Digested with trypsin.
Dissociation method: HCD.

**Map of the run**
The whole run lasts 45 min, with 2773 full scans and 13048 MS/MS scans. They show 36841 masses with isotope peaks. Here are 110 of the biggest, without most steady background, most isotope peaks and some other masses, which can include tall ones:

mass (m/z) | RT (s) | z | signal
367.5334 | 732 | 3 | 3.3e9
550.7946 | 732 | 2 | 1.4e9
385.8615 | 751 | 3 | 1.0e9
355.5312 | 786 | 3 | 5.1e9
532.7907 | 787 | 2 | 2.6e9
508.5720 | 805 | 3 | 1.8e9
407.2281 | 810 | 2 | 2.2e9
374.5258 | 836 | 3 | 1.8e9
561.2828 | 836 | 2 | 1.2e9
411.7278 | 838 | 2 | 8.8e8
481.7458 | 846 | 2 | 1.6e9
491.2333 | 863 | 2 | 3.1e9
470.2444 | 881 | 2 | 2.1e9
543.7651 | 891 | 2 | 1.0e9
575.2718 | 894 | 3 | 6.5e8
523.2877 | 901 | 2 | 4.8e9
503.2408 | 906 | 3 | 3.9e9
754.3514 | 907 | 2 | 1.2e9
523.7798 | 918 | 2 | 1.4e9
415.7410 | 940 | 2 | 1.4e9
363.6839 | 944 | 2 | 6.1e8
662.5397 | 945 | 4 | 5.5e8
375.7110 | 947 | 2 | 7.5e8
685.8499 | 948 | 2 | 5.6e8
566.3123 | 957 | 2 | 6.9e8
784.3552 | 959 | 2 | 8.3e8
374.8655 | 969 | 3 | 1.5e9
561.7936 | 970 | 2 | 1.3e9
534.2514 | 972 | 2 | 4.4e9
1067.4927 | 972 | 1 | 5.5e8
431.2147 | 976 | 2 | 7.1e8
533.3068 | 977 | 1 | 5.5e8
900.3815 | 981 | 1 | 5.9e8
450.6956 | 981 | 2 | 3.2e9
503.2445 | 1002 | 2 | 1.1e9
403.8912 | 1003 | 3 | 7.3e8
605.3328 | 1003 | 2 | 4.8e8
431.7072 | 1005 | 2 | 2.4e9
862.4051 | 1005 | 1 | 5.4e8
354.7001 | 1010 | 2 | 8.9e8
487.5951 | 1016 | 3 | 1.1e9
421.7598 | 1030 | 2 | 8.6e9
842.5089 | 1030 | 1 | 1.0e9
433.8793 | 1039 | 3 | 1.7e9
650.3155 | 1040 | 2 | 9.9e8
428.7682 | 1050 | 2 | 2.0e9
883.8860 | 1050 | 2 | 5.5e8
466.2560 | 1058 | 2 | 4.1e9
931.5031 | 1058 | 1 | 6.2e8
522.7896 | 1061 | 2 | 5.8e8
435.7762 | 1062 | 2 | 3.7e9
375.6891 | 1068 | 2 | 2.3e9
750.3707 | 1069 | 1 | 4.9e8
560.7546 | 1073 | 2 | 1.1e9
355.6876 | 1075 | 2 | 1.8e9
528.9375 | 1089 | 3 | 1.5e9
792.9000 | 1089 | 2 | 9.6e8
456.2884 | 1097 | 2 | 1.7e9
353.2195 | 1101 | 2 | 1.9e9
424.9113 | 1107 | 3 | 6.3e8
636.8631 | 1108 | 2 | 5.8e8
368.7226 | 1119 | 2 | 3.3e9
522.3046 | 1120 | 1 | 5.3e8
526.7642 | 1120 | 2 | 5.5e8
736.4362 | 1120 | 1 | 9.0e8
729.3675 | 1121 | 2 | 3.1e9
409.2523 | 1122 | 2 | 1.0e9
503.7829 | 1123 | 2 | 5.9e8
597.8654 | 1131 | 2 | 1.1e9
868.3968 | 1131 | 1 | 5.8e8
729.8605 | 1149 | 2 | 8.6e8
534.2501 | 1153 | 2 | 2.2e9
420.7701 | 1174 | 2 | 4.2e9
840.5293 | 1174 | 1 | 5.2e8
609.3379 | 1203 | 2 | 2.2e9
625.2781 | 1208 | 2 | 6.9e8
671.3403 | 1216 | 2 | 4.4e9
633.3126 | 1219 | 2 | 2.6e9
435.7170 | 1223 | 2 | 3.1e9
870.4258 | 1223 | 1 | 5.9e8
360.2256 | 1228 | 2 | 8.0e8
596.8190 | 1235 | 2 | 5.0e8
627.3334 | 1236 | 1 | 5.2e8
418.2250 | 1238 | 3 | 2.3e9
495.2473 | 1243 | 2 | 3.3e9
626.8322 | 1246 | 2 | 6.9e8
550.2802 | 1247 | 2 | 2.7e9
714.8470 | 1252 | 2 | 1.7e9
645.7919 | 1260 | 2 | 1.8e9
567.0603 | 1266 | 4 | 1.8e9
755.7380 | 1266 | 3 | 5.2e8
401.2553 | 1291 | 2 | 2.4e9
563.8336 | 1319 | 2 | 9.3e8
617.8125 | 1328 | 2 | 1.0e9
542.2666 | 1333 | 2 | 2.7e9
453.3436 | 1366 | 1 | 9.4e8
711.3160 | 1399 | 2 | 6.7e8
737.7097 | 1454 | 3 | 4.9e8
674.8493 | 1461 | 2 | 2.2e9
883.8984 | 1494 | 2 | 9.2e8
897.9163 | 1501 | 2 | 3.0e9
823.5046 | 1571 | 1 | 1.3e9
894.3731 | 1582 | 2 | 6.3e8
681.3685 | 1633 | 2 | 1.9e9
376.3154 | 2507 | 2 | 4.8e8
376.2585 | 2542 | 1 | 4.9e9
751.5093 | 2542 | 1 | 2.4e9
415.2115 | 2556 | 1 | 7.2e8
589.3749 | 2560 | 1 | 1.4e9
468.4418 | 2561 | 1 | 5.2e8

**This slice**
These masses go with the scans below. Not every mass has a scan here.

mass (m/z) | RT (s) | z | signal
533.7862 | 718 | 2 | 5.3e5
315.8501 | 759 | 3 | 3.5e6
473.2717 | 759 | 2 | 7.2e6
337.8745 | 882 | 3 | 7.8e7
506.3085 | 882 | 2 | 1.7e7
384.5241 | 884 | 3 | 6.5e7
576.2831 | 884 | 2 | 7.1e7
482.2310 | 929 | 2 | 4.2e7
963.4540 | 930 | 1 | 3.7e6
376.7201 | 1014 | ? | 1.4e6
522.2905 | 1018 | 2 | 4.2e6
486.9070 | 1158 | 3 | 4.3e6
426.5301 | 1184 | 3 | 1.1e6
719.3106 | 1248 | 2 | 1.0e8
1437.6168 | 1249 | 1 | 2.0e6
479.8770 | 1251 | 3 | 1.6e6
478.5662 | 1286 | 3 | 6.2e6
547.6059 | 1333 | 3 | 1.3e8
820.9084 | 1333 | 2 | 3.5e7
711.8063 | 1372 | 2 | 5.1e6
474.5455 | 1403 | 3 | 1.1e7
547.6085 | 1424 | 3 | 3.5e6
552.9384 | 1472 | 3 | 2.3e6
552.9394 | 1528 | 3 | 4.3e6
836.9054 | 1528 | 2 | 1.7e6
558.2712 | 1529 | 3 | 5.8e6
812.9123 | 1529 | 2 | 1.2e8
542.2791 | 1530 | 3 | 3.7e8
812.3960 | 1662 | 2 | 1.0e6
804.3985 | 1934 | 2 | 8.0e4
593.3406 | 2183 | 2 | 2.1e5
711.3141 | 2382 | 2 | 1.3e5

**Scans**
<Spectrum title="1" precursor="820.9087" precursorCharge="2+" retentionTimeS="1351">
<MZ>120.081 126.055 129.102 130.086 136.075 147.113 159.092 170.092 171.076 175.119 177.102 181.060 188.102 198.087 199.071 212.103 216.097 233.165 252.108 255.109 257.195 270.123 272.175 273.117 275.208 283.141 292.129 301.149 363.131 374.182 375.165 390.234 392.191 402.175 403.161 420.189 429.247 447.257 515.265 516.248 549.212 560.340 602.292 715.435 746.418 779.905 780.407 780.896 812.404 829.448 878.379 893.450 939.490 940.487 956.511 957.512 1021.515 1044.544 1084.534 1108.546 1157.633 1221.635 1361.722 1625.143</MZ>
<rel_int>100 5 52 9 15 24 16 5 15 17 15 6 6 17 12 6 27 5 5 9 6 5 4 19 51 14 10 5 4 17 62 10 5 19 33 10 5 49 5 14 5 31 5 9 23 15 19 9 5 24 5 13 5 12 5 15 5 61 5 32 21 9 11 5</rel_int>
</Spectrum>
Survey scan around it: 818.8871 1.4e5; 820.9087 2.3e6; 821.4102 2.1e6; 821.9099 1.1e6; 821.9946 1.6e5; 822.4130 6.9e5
Fragment annotation: 120.081 imm. F, 1044.544 y9-CH4SO, 129.102 y1-H2O, 275.208 y2, 447.257 y4, 403.161 b4-NH3, 1108.546 y9, 560.340 y5, 216.097 b2, 147.113 y1, 746.418 y6, 1157.633 y10-CH4SO, 273.117 b3, 402.175 b4-H2O, 198.087 b2-H2O, 159.092 imm. W, 957.512 y8-CH4SO, 516.248 b5-NH3, 893.450 y7, 199.071 b2-NH3, 1361.722 y12-CH4SO, 390.234 y3, 292.129 int. SGF, 420.189 b4, 1221.635 y10, 255.109 b3-H2O, 130.086 y1-NH3, 257.195 y2-H2O, 188.102 a2, 812.404 prec-NH3 2+, 429.247 y4-H2O, 602.292 b6-H2O, 549.212 int. SQM(+15.99)W, 392.191 a4, 301.149 int. GDK, 515.265 b5-H2O, 878.379 b8-NH3, 1021.515 y8, 363.131 int. SQM(+15.99)
Best match: QSGFLSQM(+15.99)WIGDKK
Probability correct: 99%

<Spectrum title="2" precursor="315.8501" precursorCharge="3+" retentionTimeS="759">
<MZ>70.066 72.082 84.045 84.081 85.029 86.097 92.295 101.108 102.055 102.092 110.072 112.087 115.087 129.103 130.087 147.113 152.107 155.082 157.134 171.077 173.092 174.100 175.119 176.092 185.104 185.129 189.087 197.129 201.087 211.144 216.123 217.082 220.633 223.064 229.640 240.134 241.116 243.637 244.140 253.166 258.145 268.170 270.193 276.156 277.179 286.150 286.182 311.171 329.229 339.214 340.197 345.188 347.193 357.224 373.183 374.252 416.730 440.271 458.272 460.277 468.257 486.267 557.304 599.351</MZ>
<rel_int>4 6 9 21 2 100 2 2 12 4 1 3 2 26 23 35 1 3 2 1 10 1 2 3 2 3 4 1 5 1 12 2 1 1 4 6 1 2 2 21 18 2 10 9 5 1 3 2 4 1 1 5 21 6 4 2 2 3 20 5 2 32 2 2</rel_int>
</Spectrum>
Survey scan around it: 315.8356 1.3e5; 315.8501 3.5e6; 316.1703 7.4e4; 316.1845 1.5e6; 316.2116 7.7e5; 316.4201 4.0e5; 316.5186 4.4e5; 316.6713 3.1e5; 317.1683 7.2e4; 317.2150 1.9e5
Fragment annotation: 86.097 imm. L/I, 147.113 y1, 486.267 b4, 129.103 y1-H2O, 130.087 y1-NH3, 84.081 imm. K-NH3, 253.166 b2-NH3, 347.193 y3, 458.272 a4, 258.145 y2-H2O, 102.055 imm. E, 270.193 b2, 173.092 int. AE-CO, 276.156 y2, 84.045 imm. E-H2O, 357.224 b3, 201.087 int. AE, 460.277 y4, 189.087 int. SE-CO, 329.229 a3, 373.183 int. RSE, 112.087 imm. R-NH3, 185.129 int. LA, 416.730 y7 2+, 217.082 int. SE, 157.134 int. LA-CO, 599.351 b5, 468.257 b4-H2O, 244.140 int. RS, 243.637 b4 2+, 101.108 imm. K, 340.197 b3-NH3, 174.100 y3 2+, 339.214 b3-H2O
Best match: LRSELAEK
Probability correct: 99%

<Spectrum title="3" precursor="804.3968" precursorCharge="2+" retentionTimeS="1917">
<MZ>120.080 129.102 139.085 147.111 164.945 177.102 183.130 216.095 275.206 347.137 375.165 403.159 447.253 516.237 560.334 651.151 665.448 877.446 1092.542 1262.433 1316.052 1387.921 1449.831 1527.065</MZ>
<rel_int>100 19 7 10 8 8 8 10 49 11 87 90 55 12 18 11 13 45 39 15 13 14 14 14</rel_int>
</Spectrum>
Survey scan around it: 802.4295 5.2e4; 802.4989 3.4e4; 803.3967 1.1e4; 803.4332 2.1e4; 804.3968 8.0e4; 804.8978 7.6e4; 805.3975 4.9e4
Relative to scan 1, this peptide measures about 33.02 Da lighter. Shared peaks include that scan's y1, y2, y4 and y5.
Fragment annotation: 120.080 imm. F, 403.159 b4, 375.165 a4, 447.253 y4, 275.206 y2, 877.446 y7, 1092.542 y9, 129.102 y1-H2O, 560.334 y5, 516.237 b5, 347.137 int. SQM, 216.095 int. SQ, 147.111 y1
Best match: (-17.03)-QSGFLSQMWIGDKK
Probability correct: 99%

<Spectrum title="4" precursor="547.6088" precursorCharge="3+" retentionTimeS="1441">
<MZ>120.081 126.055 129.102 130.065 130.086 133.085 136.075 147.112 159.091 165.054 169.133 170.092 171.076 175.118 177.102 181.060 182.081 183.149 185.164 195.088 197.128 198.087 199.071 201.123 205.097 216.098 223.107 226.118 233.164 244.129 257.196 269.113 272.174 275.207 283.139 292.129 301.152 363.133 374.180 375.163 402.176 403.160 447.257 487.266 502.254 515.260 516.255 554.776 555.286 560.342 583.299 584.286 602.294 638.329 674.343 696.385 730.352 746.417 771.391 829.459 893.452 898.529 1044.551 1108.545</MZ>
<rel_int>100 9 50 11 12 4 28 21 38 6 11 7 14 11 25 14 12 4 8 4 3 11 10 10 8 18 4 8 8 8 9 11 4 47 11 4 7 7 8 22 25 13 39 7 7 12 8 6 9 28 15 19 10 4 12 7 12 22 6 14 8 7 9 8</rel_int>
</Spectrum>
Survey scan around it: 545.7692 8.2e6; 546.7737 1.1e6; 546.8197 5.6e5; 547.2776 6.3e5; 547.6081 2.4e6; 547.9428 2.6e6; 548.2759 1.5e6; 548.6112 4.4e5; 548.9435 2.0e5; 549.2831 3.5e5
The same neutral mass as scan 1, at another charge, but 2 min later. Shared peaks include that scan's b2, y1, y2, y4, y5, y6, y7 and y9.
Fragment annotation: 120.081 imm. F, 129.102 y1-H2O, 275.207 y2, 447.257 y4, 159.091 imm. W, 560.342 y5, 402.176 b4-H2O, 177.102 int. GF-CO, 746.417 y6, 147.112 y1, 216.098 b2, 829.459 y7-CH4SO, 403.160 b4-NH3, 515.260 b5-H2O, 730.352 b7-H2O, 130.086 y1-NH3, 198.087 b2-H2O, 201.123 int. LS, 199.071 b2-NH3, 602.294 b6-H2O, 257.196 y2-H2O, 1044.551 y9-CH4SO, 1108.545 y9, 893.452 y7, 205.097 int. GF, 244.129 int. DK, 363.133 int. SQM(+15.99), 502.254 y8-H2O 2+, 301.152 int. GDK, 554.776 y9 2+, 292.129 int. SGF
Best match: QSGFLSQM(+15.99)WIGDKK
Probability correct: 99%

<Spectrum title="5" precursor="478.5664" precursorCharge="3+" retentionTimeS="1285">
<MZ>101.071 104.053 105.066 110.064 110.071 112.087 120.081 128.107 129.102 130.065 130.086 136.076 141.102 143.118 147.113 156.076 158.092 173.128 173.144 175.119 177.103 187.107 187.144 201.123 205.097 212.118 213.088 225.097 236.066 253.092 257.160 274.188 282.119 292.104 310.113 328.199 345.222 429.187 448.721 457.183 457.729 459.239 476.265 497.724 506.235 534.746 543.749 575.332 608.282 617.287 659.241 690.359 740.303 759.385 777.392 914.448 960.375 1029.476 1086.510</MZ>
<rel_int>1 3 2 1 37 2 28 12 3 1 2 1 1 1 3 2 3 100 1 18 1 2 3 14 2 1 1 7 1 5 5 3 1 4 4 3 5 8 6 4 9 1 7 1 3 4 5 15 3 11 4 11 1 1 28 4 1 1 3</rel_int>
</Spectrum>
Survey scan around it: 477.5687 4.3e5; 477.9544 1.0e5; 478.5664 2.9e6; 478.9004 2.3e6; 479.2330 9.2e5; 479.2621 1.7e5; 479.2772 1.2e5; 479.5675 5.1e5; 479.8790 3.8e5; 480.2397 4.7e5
Fragment annotation: 173.128 a2, 110.071 imm. H, 777.392 y7, 120.081 imm. F, 175.119 y1, 575.332 y5, 201.123 b2, 690.359 y6, 617.287 y11 2+, 457.729 y8 2+, 476.265 y4, 225.097 int. HS, 448.721 y8-H2O 2+, 543.749 y10 2+, 345.222 y3, 253.092 int. DH, 257.160 y2-NH3, 534.746 y10-H2O 2+, 914.448 y8, 310.113 int. GDH, 457.183 int. FGDH, 104.053 imm. M, 158.092 y1-NH3, 506.235 y9-H2O 2+, 608.282 y11-H2O 2+, 328.199 y3-NH3, 274.188 y2, 205.097 int. FG, 112.087 imm. R-NH3, 759.385 y7-H2O, 177.103 int. FG-CO, 1029.476 y9, 459.239 y4-NH3
Best match: SIFGDHSDVMAVR
Probability correct: 99%

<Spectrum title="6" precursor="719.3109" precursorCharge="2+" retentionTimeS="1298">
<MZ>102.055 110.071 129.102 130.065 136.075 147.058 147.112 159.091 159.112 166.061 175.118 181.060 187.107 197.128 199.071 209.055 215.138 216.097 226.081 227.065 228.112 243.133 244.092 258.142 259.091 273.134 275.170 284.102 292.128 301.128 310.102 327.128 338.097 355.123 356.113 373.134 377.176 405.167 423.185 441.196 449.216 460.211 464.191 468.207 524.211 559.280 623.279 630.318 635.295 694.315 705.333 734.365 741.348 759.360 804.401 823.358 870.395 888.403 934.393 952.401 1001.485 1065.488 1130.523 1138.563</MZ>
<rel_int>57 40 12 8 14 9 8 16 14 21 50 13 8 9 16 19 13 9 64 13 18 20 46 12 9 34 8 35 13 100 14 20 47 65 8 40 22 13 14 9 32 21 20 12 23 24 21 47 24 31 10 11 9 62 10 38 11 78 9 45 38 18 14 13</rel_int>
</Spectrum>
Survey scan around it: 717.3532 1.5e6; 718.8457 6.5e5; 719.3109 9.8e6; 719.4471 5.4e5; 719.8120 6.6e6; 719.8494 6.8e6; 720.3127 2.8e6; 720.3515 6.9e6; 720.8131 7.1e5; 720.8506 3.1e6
Fragment annotation: 888.403 y8-CH4SO, 355.123 b3-H2O, 226.081 b2-H2O, 759.360 y7-CH4SO, 102.055 a1, 175.118 y1, 630.318 y6-CH4SO, 244.092 b2, 952.401 y8, 373.134 b3, 823.358 y7, 1001.485 y9-CH4SO, 694.315 y6, 559.280 y5-CH4SO, 524.211 y4, 377.176 y3, 460.211 y4-CH4SO, 623.279 y5, 1065.488 y9, 1130.523 y10-CH4SO, 227.065 b2-NH3, 468.207 b4-H2O, 934.393 y8-H2O, 216.097 a2
Best match: ENELEEAVM(+15.99)SDR
Probability correct: 99%

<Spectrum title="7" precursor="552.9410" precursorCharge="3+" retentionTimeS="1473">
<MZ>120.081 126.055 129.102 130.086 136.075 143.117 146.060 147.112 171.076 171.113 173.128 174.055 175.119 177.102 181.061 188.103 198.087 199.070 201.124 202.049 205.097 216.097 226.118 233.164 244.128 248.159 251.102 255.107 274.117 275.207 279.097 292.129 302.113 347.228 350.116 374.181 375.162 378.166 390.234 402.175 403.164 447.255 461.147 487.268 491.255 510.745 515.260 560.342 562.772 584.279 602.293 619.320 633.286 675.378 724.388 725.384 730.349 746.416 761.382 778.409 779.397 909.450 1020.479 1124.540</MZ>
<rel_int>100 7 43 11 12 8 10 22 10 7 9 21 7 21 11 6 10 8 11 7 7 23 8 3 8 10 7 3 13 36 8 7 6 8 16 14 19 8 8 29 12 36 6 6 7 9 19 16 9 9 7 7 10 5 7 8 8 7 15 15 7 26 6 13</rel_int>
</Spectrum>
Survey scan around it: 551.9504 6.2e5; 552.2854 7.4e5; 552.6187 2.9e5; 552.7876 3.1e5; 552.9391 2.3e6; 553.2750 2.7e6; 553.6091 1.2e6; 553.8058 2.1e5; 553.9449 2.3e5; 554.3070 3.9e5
Compared with scan 4, this peptide measures about 16.00 Da heavier. Shared peaks include scan 4's b2, y1, y2, y4 and y5. Shifted by that mass, divided by the ion's charge: scan 4's y7 to 909.450, y9 to 1124.540, y9 2+ to 562.772.
Fragment annotation: 120.081 imm. F, 129.102 y1-H2O, 275.207 y2, 447.255 y4, 402.175 b4-H2O, 909.450 y7, 216.097 b2, 147.112 y1, 177.102 int. GF-CO, 515.260 b5-H2O, 350.116 int. MW(+31.99), 560.342 y5, 778.409 y6, 761.382 y6-NH3, 1124.540 y9, 274.117 int. SGF-H2O, 403.164 b4-NH3, 130.086 y1-NH3, 201.124 int. LS, 198.087 b2-H2O, 562.772 y9 2+, 510.745 y8-NH3 2+, 173.128 int. LS-CO, 199.070 b2-NH3, 143.117 int. IG-CO, 390.234 y3, 730.349 b7-H2O, 244.128 int. DK, 171.113 int. IG, 292.129 int. SGF, 619.320 y10 2+, 602.293 b6-H2O, 205.097 int. GF, 188.103 a2, 1020.479 y8-NH3, 255.107 b3-H2O
Best match: QSGFLSQMW(+31.99)IGDKK
Probability correct: 85%

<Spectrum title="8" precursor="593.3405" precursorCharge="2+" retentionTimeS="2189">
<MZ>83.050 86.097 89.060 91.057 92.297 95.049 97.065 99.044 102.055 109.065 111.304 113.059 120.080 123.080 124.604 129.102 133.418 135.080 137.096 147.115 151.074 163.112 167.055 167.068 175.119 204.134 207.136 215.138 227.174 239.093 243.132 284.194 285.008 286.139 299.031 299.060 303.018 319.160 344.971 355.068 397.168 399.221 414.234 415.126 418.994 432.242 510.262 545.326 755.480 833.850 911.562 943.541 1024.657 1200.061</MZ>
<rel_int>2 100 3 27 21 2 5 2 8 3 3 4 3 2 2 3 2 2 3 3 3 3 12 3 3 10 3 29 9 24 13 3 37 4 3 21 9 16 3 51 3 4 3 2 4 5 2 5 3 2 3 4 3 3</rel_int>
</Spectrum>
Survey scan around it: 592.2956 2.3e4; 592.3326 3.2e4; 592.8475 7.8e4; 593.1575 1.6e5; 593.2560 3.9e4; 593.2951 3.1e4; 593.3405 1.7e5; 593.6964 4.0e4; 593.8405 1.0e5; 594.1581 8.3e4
Fragment annotation: none made
Best match: unidentified

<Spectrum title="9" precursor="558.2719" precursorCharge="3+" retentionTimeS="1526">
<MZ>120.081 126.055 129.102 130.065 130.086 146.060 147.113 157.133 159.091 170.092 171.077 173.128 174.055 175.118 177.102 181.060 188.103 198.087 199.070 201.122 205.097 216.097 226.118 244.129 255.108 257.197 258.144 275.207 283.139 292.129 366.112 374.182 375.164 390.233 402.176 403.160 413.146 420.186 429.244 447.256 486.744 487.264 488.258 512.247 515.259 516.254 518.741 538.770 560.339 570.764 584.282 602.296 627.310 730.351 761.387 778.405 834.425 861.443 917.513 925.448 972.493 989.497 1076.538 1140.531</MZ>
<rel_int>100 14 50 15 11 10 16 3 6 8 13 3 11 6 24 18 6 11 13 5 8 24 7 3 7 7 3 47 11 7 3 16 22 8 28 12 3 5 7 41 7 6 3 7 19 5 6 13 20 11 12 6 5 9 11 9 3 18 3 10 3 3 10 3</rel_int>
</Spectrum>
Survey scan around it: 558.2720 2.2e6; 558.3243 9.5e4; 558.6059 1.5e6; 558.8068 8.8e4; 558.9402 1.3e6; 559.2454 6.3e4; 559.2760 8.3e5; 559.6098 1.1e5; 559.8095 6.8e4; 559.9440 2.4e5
Compared with scan 7, the neutral mass is about 15.99 Da heavier. Recurring here: scan 7's b2, y1, y2, y3, y4, y5 and y6. Shifted by that mass, divided by the ion's charge: scan 7's y7 to 925.448, y9 to 1140.531, y9 2+ to 570.764, y10 2+ to 627.310.
Fragment annotation: 120.081 imm. F, 129.102 y1-H2O, 275.207 y2, 447.256 y4, 402.176 b4-H2O, 177.102 int. GF-CO, 216.097 b2, 560.339 y5, 515.259 b5-H2O, 861.443 y7-CH4SO, 147.113 y1, 199.070 b2-NH3, 538.770 y9-CH4SO 2+, 403.160 b4-NH3, 198.087 b2-H2O, 130.086 y1-NH3, 761.387 y6-NH3, 570.764 y9 2+, 925.448 y7, 1076.538 y9-CH4SO, 778.405 y6, 730.351 b7-H2O, 390.233 y3, 205.097 int. GF, 257.197 y2-H2O, 429.244 y4-H2O, 255.108 b3-H2O, 292.129 int. SGF, 188.103 a2, 518.741 y8-NH3 2+, 159.091 imm. W, 602.296 b6-H2O, 420.186 b4, 201.122 int. LS, 627.310 y10 2+, 173.128 int. LS-CO, 244.129 int. DK, 366.112 int. M(+15.99)W(+31.99), 989.497 y8-CH4SO, 1140.531 y9
Best match: QSGFLSQM(+15.99)W(+31.99)IGDKK
Probability correct: 90%

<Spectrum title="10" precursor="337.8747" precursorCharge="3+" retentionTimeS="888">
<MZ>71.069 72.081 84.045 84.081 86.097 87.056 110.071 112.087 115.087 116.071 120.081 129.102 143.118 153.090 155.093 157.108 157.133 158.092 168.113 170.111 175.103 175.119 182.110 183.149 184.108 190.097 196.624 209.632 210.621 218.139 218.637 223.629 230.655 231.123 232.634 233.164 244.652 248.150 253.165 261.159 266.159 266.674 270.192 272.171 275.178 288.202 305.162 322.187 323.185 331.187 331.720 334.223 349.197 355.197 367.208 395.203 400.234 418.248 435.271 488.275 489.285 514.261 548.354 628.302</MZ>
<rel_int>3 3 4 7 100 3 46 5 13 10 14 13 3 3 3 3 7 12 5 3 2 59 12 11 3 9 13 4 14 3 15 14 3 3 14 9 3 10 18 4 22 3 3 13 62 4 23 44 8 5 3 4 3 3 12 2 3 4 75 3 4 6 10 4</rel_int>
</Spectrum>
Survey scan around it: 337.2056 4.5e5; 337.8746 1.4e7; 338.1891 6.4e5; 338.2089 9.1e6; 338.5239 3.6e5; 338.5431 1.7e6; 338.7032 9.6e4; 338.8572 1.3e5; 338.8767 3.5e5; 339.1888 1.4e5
Fragment annotation: 86.097 imm. L/I, 435.271 y3, 175.119 y1, 110.071 imm. H, 322.187 y2, 305.162 y2-NH3, 266.159 b2, 223.629 b4-H2O 2+, 120.081 imm. F, 232.634 b4 2+, 158.092 y1-NH3, 367.208 b3, 248.150 b2-H2O, 548.354 y4, 233.164 int. IF-CO, 84.081 imm. K-NH3, 112.087 imm. R-NH3, 261.159 int. IF, 418.248 y3-NH3, 349.197 b3-H2O, 184.108 b3 2+, 218.139 y3 2+, 157.108 y1-H2O, 175.103 b3-H2O 2+
Best match: HKTPIIFR
Probability correct: 99%

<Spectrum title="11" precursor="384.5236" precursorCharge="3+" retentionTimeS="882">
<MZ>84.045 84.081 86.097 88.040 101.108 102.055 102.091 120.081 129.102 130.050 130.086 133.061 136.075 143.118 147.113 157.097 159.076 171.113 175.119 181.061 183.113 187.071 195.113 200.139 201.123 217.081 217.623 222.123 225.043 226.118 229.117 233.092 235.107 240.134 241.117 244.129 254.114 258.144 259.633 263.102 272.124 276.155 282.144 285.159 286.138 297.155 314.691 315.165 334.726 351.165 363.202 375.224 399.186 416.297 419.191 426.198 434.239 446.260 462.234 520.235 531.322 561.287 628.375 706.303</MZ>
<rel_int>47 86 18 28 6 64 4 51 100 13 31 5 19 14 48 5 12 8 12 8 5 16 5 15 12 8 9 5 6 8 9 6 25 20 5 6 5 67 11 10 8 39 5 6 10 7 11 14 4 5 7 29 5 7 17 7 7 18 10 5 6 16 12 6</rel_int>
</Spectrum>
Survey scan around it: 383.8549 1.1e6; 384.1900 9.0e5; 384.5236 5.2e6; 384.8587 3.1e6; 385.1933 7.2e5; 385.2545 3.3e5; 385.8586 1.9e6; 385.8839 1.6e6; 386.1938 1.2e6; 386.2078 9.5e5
Fragment annotation: 129.102 y1-H2O, 84.081 imm. K-NH3, 258.144 y2-H2O, 102.055 imm. E, 120.081 imm. F, 147.113 y1, 84.045 imm. E-H2O, 276.155 y2, 130.086 y1-NH3, 375.224 y3, 88.040 imm. D, 446.260 y4, 561.287 y5, 200.139 b2, 315.165 b3, 462.234 b4, 286.138 int. DAV, 297.155 b3-H2O, 434.239 a4, 706.303 b6, 101.108 imm. K, 183.113 b2-NH3
Best match: AKDFEDAVEK
Probability correct: 99%

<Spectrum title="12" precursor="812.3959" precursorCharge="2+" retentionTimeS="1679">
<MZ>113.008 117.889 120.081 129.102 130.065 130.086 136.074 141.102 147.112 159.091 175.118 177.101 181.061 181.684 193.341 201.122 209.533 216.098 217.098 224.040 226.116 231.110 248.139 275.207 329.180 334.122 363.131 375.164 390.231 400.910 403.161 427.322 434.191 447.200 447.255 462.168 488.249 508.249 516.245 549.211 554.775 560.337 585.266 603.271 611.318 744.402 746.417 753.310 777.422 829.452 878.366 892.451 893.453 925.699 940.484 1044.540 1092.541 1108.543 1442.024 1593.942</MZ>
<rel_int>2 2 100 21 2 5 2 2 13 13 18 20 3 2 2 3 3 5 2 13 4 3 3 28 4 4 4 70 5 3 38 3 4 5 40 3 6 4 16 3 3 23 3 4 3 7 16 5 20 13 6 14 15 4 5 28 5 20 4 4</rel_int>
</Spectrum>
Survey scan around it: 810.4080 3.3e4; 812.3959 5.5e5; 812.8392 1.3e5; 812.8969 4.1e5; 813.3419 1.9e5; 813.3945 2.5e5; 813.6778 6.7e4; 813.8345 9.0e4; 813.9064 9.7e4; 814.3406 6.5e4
Against scan 3, the neutral mass is about 16.00 Da heavier. The peaks in common include that scan's b4, b5, y1, y2, y4 and y5. Shifted by that mass: scan 3's y7 to 893.453, y9 to 1108.543.
Fragment annotation: 120.081 imm. F, 375.164 a4, 447.255 y4, 403.161 b4, 1044.540 y9-CH4SO, 275.207 y2, 560.337 y5, 129.102 y1-H2O, 1108.543 y9, 746.417 y6, 516.245 b5, 893.453 y7, 829.452 y7-CH4SO, 147.112 y1, 159.091 imm. W, 488.249 a5, 878.366 b8, 216.098 int. SQ, 130.086 y1-NH3, 390.231 y3, 329.180 int. LSQ, 603.271 b6, 363.131 int. SQM(+15.99), 334.122 int. M(+15.99)W, 585.266 b6-H2O, 549.211 int. SQM(+15.99)W, 611.318 y10 2+, 554.775 y9 2+, 201.122 int. LS, 181.061 b2-H2O
Best match: (-17.03)-QSGFLSQM(+15.99)WIGDKK
Probability correct: 99%

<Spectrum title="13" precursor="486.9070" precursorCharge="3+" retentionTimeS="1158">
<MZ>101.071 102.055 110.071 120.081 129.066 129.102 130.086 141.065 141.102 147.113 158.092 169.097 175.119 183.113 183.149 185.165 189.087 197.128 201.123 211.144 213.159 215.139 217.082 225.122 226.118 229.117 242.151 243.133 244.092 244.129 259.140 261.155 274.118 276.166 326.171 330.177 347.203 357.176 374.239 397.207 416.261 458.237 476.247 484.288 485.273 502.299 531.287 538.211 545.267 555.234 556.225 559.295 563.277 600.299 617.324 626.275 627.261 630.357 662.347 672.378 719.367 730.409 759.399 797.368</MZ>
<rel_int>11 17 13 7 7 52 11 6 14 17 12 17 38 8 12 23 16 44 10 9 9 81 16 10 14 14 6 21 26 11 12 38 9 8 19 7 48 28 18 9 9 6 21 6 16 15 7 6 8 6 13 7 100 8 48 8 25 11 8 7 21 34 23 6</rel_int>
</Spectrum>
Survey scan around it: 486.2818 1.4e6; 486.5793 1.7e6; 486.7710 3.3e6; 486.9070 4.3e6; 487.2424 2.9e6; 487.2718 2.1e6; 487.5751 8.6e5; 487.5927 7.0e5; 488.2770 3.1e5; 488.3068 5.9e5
Fragment annotation: 563.277 y5, 347.203 y3, 175.119 y1, 627.261 b6, 476.247 y4, 719.367 y7, 326.171 int. PLD, 102.055 imm. E, 169.097 b2, 226.118 int. GVS-H2O, 141.102 a2, 556.225 int. PLDN(+0.98)D, 158.092 y1-NH3, 259.140 y2-NH3, 244.129 int. GVS, 397.207 b4, 662.347 y6, 276.166 y2, 545.267 y5-H2O, 330.177 y3-NH3, 797.368 b8, 458.237 y4-H2O
Best match: APLDN(+0.98)DIGVSEATR
Probability correct: 95%

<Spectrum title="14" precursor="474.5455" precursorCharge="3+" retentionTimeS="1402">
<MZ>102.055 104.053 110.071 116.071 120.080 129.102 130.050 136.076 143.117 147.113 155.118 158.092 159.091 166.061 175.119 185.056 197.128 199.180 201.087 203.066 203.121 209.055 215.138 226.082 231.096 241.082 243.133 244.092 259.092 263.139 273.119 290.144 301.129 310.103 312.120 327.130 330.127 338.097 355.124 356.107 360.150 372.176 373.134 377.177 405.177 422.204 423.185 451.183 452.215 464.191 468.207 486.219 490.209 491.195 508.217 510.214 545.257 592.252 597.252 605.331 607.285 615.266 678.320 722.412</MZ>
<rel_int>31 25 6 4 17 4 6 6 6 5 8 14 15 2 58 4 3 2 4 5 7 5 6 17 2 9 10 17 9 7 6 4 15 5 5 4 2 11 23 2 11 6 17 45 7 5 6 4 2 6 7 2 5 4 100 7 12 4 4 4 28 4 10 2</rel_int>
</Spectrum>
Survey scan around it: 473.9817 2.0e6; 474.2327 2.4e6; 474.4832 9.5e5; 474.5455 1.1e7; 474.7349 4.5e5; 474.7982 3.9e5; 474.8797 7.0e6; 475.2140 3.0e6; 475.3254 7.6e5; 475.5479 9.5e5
Compared with scan 6, this peptide measures about 15.99 Da lighter. Recurring here: scan 6's b2, b3, y1 and y3. Moved by the same mass: that scan's y4 to 508.217, y5 to 607.285, y6 to 678.320.
Fragment annotation: 508.217 y4, 175.119 y1, 377.177 y3, 102.055 a1, 607.285 y5, 104.053 imm. M, 355.124 b3-H2O, 244.092 b2, 373.134 b3, 226.082 b2-H2O, 158.092 y1-NH3, 360.150 y3-NH3, 678.320 y6, 243.133 int. EL, 259.092 int. EE, 241.082 int. EE-H2O, 468.207 b4-H2O, 273.119 y2-NH3, 372.176 int. ELE, 215.138 int. EL-CO, 203.066 int. SD, 490.209 y4-H2O, 312.120 int. EEA-H2O, 290.144 y2, 201.087 int. EA, 491.195 y4-NH3, 185.056 int. SD-H2O, 615.266 b5, 597.252 b5-H2O, 231.096 int. EE-CO, 486.219 b4, 330.127 int. EEA, 356.107 b3-NH3
Best match: ENELEEAVMSDR
Probability correct: 99%

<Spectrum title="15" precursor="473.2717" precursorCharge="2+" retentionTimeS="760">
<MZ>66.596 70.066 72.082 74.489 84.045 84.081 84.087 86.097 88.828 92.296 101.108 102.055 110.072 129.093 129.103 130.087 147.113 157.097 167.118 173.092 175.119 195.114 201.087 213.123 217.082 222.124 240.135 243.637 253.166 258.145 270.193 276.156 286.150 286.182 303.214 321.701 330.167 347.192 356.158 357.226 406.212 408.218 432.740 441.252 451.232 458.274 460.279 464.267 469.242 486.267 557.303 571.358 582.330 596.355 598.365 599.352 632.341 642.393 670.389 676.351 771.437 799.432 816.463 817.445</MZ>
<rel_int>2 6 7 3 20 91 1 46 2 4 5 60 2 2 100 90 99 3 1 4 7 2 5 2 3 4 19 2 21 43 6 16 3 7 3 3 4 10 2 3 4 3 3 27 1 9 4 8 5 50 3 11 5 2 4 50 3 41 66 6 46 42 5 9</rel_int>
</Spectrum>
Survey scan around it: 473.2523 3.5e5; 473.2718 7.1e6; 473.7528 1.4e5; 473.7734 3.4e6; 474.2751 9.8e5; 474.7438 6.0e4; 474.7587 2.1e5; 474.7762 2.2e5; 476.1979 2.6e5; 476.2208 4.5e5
The same neutral mass as scan 2, in a different charge state and at about the same time. Shared peaks include scan 2's b3, b4, b4 2+, b5, y1, y2, y3 and y4.
Fragment annotation: 129.103 y1-H2O, 147.113 y1, 84.081 imm. K-NH3, 130.087 y1-NH3, 670.389 b6, 102.055 imm. E, 599.352 b5, 486.267 b4, 771.437 a7, 86.097 imm. L/I, 258.145 y2-H2O, 799.432 b7, 642.393 a6, 253.166 b2-NH3, 84.045 imm. E-H2O, 276.156 y2, 571.358 a5, 347.192 y3, 458.274 a4, 464.267 prec-H2O 2+, 676.351 y6, 270.193 b2, 101.108 imm. K, 201.087 int. AE, 469.242 b4-NH3, 582.330 b5-NH3, 173.092 int. AE-CO, 460.279 y4, 330.167 y3-NH3, 217.082 int. SE, 357.226 b3, 408.218 y7-NH3 2+, 243.637 b4 2+
Best match: LRSELAEK
Probability correct: 99%

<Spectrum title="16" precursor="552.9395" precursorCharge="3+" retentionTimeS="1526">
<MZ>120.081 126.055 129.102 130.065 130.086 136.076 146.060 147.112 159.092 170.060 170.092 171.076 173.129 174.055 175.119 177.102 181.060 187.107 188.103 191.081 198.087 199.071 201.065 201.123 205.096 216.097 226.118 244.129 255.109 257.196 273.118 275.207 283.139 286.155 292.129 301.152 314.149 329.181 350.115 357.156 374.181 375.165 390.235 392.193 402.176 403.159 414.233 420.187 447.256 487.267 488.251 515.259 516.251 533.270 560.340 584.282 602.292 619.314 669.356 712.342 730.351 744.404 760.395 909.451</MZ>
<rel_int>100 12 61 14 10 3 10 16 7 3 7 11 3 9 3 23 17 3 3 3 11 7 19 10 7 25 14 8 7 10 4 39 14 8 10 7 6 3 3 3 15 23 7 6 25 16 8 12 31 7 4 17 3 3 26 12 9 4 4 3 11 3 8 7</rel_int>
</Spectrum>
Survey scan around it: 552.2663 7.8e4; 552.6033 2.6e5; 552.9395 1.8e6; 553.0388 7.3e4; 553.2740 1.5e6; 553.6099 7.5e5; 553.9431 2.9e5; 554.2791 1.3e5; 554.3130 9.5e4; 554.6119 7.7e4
Same precursor as scan 7. The peaks in common include scan 7's b2, y1, y2, y3, y4, y5, y7 and y10 2+.
Fragment annotation: 120.081 imm. F, 129.102 y1-H2O, 275.207 y2, 447.256 y4, 560.340 y5, 402.176 b4-H2O, 216.097 b2, 177.102 int. GF-CO, 515.259 b5-H2O, 147.112 y1, 403.159 b4-NH3, 420.187 b4, 198.087 b2-H2O, 730.351 b7-H2O, 130.086 y1-NH3, 201.123 int. LS, 292.129 int. SGF, 257.196 y2-H2O, 602.292 b6-H2O, 414.233 int. IGDK, 760.395 y6-H2O, 244.129 int. DK, 159.092 imm. W, 390.235 y3, 255.109 b3-H2O, 909.451 y7, 205.096 int. GF, 199.071 b2-NH3, 301.152 int. GDK, 392.193 a4, 619.314 y10 2+, 273.118 b3, 533.270 b5, 329.181 int. LSQ, 350.115 int. MW(+31.99), 187.107 y3-NH3 2+, 188.103 a2, 173.129 int. LS-CO
Best match: QSGFLSQMW(+31.99)IGDKK
Probability correct: 70%
Other contenders: QSGFLSQM(+31.99)WIGDKK, probability 20%
The peaks do not settle the modification site.

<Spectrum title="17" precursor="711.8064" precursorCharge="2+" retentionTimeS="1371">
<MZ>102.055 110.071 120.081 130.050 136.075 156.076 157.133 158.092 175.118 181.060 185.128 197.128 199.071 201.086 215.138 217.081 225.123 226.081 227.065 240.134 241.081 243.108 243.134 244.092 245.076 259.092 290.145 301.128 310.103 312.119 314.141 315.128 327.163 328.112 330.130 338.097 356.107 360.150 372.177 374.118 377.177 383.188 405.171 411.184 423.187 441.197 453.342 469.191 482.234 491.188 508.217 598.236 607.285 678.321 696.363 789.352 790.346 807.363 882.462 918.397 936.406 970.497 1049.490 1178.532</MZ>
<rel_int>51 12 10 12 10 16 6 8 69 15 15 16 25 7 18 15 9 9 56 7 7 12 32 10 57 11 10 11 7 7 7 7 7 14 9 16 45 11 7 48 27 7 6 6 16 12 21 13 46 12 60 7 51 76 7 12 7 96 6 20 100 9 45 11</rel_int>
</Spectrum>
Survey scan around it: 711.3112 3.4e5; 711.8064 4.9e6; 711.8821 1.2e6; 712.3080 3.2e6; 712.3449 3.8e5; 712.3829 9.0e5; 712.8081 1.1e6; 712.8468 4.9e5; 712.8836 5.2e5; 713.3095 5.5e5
Against scan 14, the neutral mass is about 0.98 Da heavier. Shared peaks include that scan's y1, y2, y3, y4, y5 and y6. Moved by the same mass: that scan's b2 to 245.076, b3 to 374.118.
Fragment annotation: 936.406 y8, 807.363 y7, 678.321 y6, 175.118 y1, 508.217 y4, 245.076 b2, 227.065 b2-H2O, 102.055 a1, 607.285 y5, 374.118 b3, 356.107 b3-H2O, 1049.490 y9, 243.134 int. EL, 377.177 y3, 918.397 y8-H2O, 215.138 int. EL-CO, 217.081 a2, 469.191 b4-H2O, 789.352 y7-H2O, 491.188 y4-NH3, 259.092 int. EE, 1178.532 y10, 360.150 y3-NH3, 290.145 y2, 330.130 int. EEA, 225.123 int. EL-H2O, 158.092 y1-NH3, 201.086 int. EA, 241.081 int. EE-H2O, 312.119 int. EEA-H2O, 372.177 int. ELE, 598.236 b5-H2O
Best match: EN(+0.98)ELEEAVMSDR
Probability correct: 98%

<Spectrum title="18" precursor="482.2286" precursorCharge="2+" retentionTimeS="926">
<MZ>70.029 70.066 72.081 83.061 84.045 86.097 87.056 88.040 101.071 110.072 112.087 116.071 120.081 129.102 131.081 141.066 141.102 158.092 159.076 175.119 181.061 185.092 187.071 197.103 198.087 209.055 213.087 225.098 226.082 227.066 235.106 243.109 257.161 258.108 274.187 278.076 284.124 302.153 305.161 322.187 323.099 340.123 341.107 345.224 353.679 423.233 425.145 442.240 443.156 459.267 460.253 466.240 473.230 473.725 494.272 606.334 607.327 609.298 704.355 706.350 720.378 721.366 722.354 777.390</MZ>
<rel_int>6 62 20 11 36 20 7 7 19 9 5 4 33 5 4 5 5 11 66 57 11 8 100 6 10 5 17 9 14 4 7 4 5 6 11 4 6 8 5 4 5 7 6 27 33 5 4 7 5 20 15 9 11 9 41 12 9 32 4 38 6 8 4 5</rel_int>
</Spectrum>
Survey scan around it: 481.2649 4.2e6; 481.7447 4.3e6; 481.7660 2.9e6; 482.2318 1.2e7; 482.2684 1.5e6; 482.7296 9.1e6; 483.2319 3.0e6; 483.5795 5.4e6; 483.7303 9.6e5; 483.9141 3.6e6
Fragment annotation: 187.071 b2, 159.076 a2, 70.066 imm. P, 175.119 y1, 494.272 y4, 706.350 y6, 120.081 imm. F, 353.679 y6 2+, 609.298 y5, 213.087 int. PD, 158.092 y1-NH3, 185.092 int. PD-CO, 88.040 a1, 284.124 int. APD, 258.108 b3, 777.390 y7, 423.233 y3, 305.161 y2-NH3, 112.087 imm. R-NH3, 322.187 y2
Best match: DAAPDATFR
Probability correct: 99%

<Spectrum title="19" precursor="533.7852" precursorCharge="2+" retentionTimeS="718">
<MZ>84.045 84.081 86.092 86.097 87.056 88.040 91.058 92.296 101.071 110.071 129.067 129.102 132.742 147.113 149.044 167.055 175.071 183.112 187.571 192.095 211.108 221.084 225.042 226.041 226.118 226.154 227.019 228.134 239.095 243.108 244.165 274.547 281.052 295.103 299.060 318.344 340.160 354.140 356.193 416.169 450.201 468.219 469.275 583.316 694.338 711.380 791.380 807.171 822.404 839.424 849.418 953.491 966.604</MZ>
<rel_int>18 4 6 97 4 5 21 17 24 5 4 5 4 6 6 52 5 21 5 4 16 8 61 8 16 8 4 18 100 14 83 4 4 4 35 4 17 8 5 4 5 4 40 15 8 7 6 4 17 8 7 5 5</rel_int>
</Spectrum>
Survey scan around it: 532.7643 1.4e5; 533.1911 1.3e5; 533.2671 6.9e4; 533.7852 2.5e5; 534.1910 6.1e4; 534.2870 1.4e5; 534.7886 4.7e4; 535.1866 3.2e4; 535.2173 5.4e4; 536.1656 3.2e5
Fragment annotation: 86.097 imm. L/I, 244.165 y2, 469.275 y4, 101.071 imm. Q, 228.134 b2, 84.045 imm. Q-NH3, 340.160 int. QNP, 822.404 y7-NH3, 211.108 b2-NH3, 583.316 y5, 694.338 y6-NH3, 226.154 y2-H2O, 839.424 y7, 711.380 y6, 147.113 y1, 129.102 y1-H2O, 356.193 b3, 953.491 y8, 468.219 int. QQNP, 87.056 imm. N, 84.081 imm. K-NH3
Best match: LNQQNPQPK
Probability correct: 99%

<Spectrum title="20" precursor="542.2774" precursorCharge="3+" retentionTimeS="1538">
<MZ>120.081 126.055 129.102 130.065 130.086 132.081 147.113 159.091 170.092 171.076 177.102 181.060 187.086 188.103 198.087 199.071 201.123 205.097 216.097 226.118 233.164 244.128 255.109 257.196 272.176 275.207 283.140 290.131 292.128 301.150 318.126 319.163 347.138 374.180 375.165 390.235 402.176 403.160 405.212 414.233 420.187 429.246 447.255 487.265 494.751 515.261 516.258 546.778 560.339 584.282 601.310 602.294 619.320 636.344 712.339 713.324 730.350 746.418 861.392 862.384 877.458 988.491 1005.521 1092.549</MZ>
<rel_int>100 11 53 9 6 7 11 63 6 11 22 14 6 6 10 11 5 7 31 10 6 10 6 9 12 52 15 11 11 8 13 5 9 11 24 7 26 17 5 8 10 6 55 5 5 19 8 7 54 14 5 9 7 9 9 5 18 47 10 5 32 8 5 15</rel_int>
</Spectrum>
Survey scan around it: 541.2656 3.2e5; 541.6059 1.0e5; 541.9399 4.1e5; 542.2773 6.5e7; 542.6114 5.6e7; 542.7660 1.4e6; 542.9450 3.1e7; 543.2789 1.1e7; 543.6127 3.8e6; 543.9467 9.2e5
Compared with scan 1, the neutral mass is about 15.99 Da lighter. Shared peaks include that scan's b2, b4, y1, y2, y3, y4, y5 and y6. Moved by the same mass: that scan's y7 to 877.458, y8 to 1005.521, y9 to 1092.549.
Fragment annotation: 120.081 imm. F, 159.091 imm. W, 447.255 y4, 560.339 y5, 129.102 y1-H2O, 275.207 y2, 746.418 y6, 877.458 y7, 216.097 b2, 402.176 b4-H2O, 177.102 int. GF-CO, 515.261 b5-H2O, 730.350 b7-H2O, 403.160 b4-NH3, 1092.549 y9, 318.126 int. MW, 292.128 int. SGF, 290.131 int. MW-CO, 147.113 y1, 199.071 b2-NH3, 198.087 b2-H2O, 244.128 int. DK, 861.392 b8-H2O, 420.187 b4, 602.294 b6-H2O, 257.196 y2-H2O, 347.138 int. SQM, 301.150 int. GDK, 988.491 y8-NH3, 414.233 int. IGDK, 546.778 y9 2+, 205.097 int. GF, 390.235 y3, 130.086 y1-NH3, 188.103 a2, 255.109 b3-H2O, 429.246 y4-H2O, 201.123 int. LS, 1005.521 y8, 494.751 y8-NH3 2+, 405.212 int. SGFL
Best match: QSGFLSQMWIGDKK
Probability correct: 99%

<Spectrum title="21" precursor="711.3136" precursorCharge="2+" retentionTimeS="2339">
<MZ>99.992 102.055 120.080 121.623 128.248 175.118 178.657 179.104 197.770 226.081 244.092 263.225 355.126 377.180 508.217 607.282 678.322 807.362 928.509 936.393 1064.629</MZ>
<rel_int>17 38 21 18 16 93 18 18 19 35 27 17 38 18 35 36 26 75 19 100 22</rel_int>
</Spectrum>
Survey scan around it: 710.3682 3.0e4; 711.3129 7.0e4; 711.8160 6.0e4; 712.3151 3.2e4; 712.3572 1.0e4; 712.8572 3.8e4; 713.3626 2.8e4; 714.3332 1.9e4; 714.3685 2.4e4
The same neutral mass as scan 14, in a different charge state, but 16 min later. The peaks in common include scan 14's b2, y1, y3, y4, y5 and y6.
Fragment annotation: 936.393 y8, 175.118 y1, 807.362 y7, 355.126 b3-H2O, 102.055 a1, 607.282 y5, 508.217 y4, 226.081 b2-H2O, 244.092 b2, 678.322 y6, 377.180 y3
Best match: ENELEEAVMSDR
Probability correct: 99%

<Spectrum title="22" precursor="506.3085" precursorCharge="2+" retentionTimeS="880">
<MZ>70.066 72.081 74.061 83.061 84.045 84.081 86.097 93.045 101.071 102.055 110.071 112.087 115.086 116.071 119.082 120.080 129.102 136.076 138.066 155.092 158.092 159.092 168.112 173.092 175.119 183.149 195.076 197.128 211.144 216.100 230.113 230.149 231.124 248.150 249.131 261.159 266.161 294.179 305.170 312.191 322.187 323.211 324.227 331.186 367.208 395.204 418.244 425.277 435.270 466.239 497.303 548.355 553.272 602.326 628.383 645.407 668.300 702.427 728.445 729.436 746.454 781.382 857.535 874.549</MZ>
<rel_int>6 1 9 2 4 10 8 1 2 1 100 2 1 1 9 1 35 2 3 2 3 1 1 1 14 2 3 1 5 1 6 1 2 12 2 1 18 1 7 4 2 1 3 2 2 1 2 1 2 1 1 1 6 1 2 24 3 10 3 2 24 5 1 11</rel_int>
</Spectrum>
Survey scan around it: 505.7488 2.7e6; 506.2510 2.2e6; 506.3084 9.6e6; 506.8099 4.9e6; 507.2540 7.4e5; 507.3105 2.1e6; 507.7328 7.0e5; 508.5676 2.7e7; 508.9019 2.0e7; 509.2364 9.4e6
The same neutral mass as scan 10, at another charge and at about the same time. The peaks in common include that scan's b2, b3, y1, y2, y3 and y4.
Fragment annotation: 110.071 imm. H, 746.454 y6, 645.407 y5, 266.161 b2, 175.119 y1, 248.150 b2-H2O, 874.549 y7, 84.081 imm. K-NH3, 74.061 imm. T, 86.097 imm. L/I, 70.066 imm. P, 211.144 int. PI, 312.191 int. TPI, 158.092 y1-NH3, 728.445 y6-H2O, 324.227 int. PII, 183.149 int. PI-CO, 418.244 y3-NH3, 435.270 y3, 367.208 b3, 322.187 y2, 628.383 y5-NH3, 112.087 imm. R-NH3, 249.131 b2-NH3, 120.080 imm. F, 294.179 int. TPI-H2O, 497.303 prec-H2O 2+, 323.211 y5 2+, 425.277 int. TPII, 548.355 y4, 261.159 int. IF, 230.149 int. KT
Best match: HKTPIIFR
Probability correct: 99%
Probable second peptide in the scan: TQLDSAGYR (2+), giving 230.113 b2, 395.204 y3, 466.239 y4, 553.272 y5, 668.300 y6, 781.382 y7

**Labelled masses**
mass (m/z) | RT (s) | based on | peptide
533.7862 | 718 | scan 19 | LNQQNPQPK
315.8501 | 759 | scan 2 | LRSELAEK
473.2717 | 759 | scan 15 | LRSELAEK
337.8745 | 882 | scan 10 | HKTPIIFR
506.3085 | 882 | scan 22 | HKTPIIFR
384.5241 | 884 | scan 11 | AKDFEDAVEK
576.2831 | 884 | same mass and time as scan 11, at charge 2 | AKDFEDAVEK
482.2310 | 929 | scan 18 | DAAPDATFR
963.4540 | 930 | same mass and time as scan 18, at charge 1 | DAAPDATFR
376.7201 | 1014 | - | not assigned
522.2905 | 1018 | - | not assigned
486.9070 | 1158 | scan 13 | APLDN(+0.98)DIGVSEATR
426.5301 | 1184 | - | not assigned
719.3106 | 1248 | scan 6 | ENELEEAVM(+15.99)SDR
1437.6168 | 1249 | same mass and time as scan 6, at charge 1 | ENELEEAVM(+15.99)SDR
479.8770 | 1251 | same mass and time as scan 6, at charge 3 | ENELEEAVM(+15.99)SDR
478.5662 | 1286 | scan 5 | SIFGDHSDVMAVR
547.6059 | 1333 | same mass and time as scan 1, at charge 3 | QSGFLSQM(+15.99)WIGDKK
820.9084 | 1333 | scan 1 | QSGFLSQM(+15.99)WIGDKK
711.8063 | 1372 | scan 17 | EN(+0.98)ELEEAVMSDR
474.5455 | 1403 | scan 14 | ENELEEAVMSDR
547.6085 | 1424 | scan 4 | QSGFLSQM(+15.99)WIGDKK
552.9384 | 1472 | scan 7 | QSGFLSQMW(+31.99)IGDKK
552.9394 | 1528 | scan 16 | QSGFLSQMW(+31.99)IGDKK (site uncertain)
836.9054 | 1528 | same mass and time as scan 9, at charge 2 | QSGFLSQM(+15.99)W(+31.99)IGDKK
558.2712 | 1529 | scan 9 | QSGFLSQM(+15.99)W(+31.99)IGDKK
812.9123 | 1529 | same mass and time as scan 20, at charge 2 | QSGFLSQMWIGDKK
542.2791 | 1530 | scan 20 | QSGFLSQMWIGDKK
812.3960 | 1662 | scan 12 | (-17.03)-QSGFLSQM(+15.99)WIGDKK
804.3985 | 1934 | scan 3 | (-17.03)-QSGFLSQMWIGDKK
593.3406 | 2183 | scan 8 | not assigned
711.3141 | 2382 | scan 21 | ENELEEAVMSDR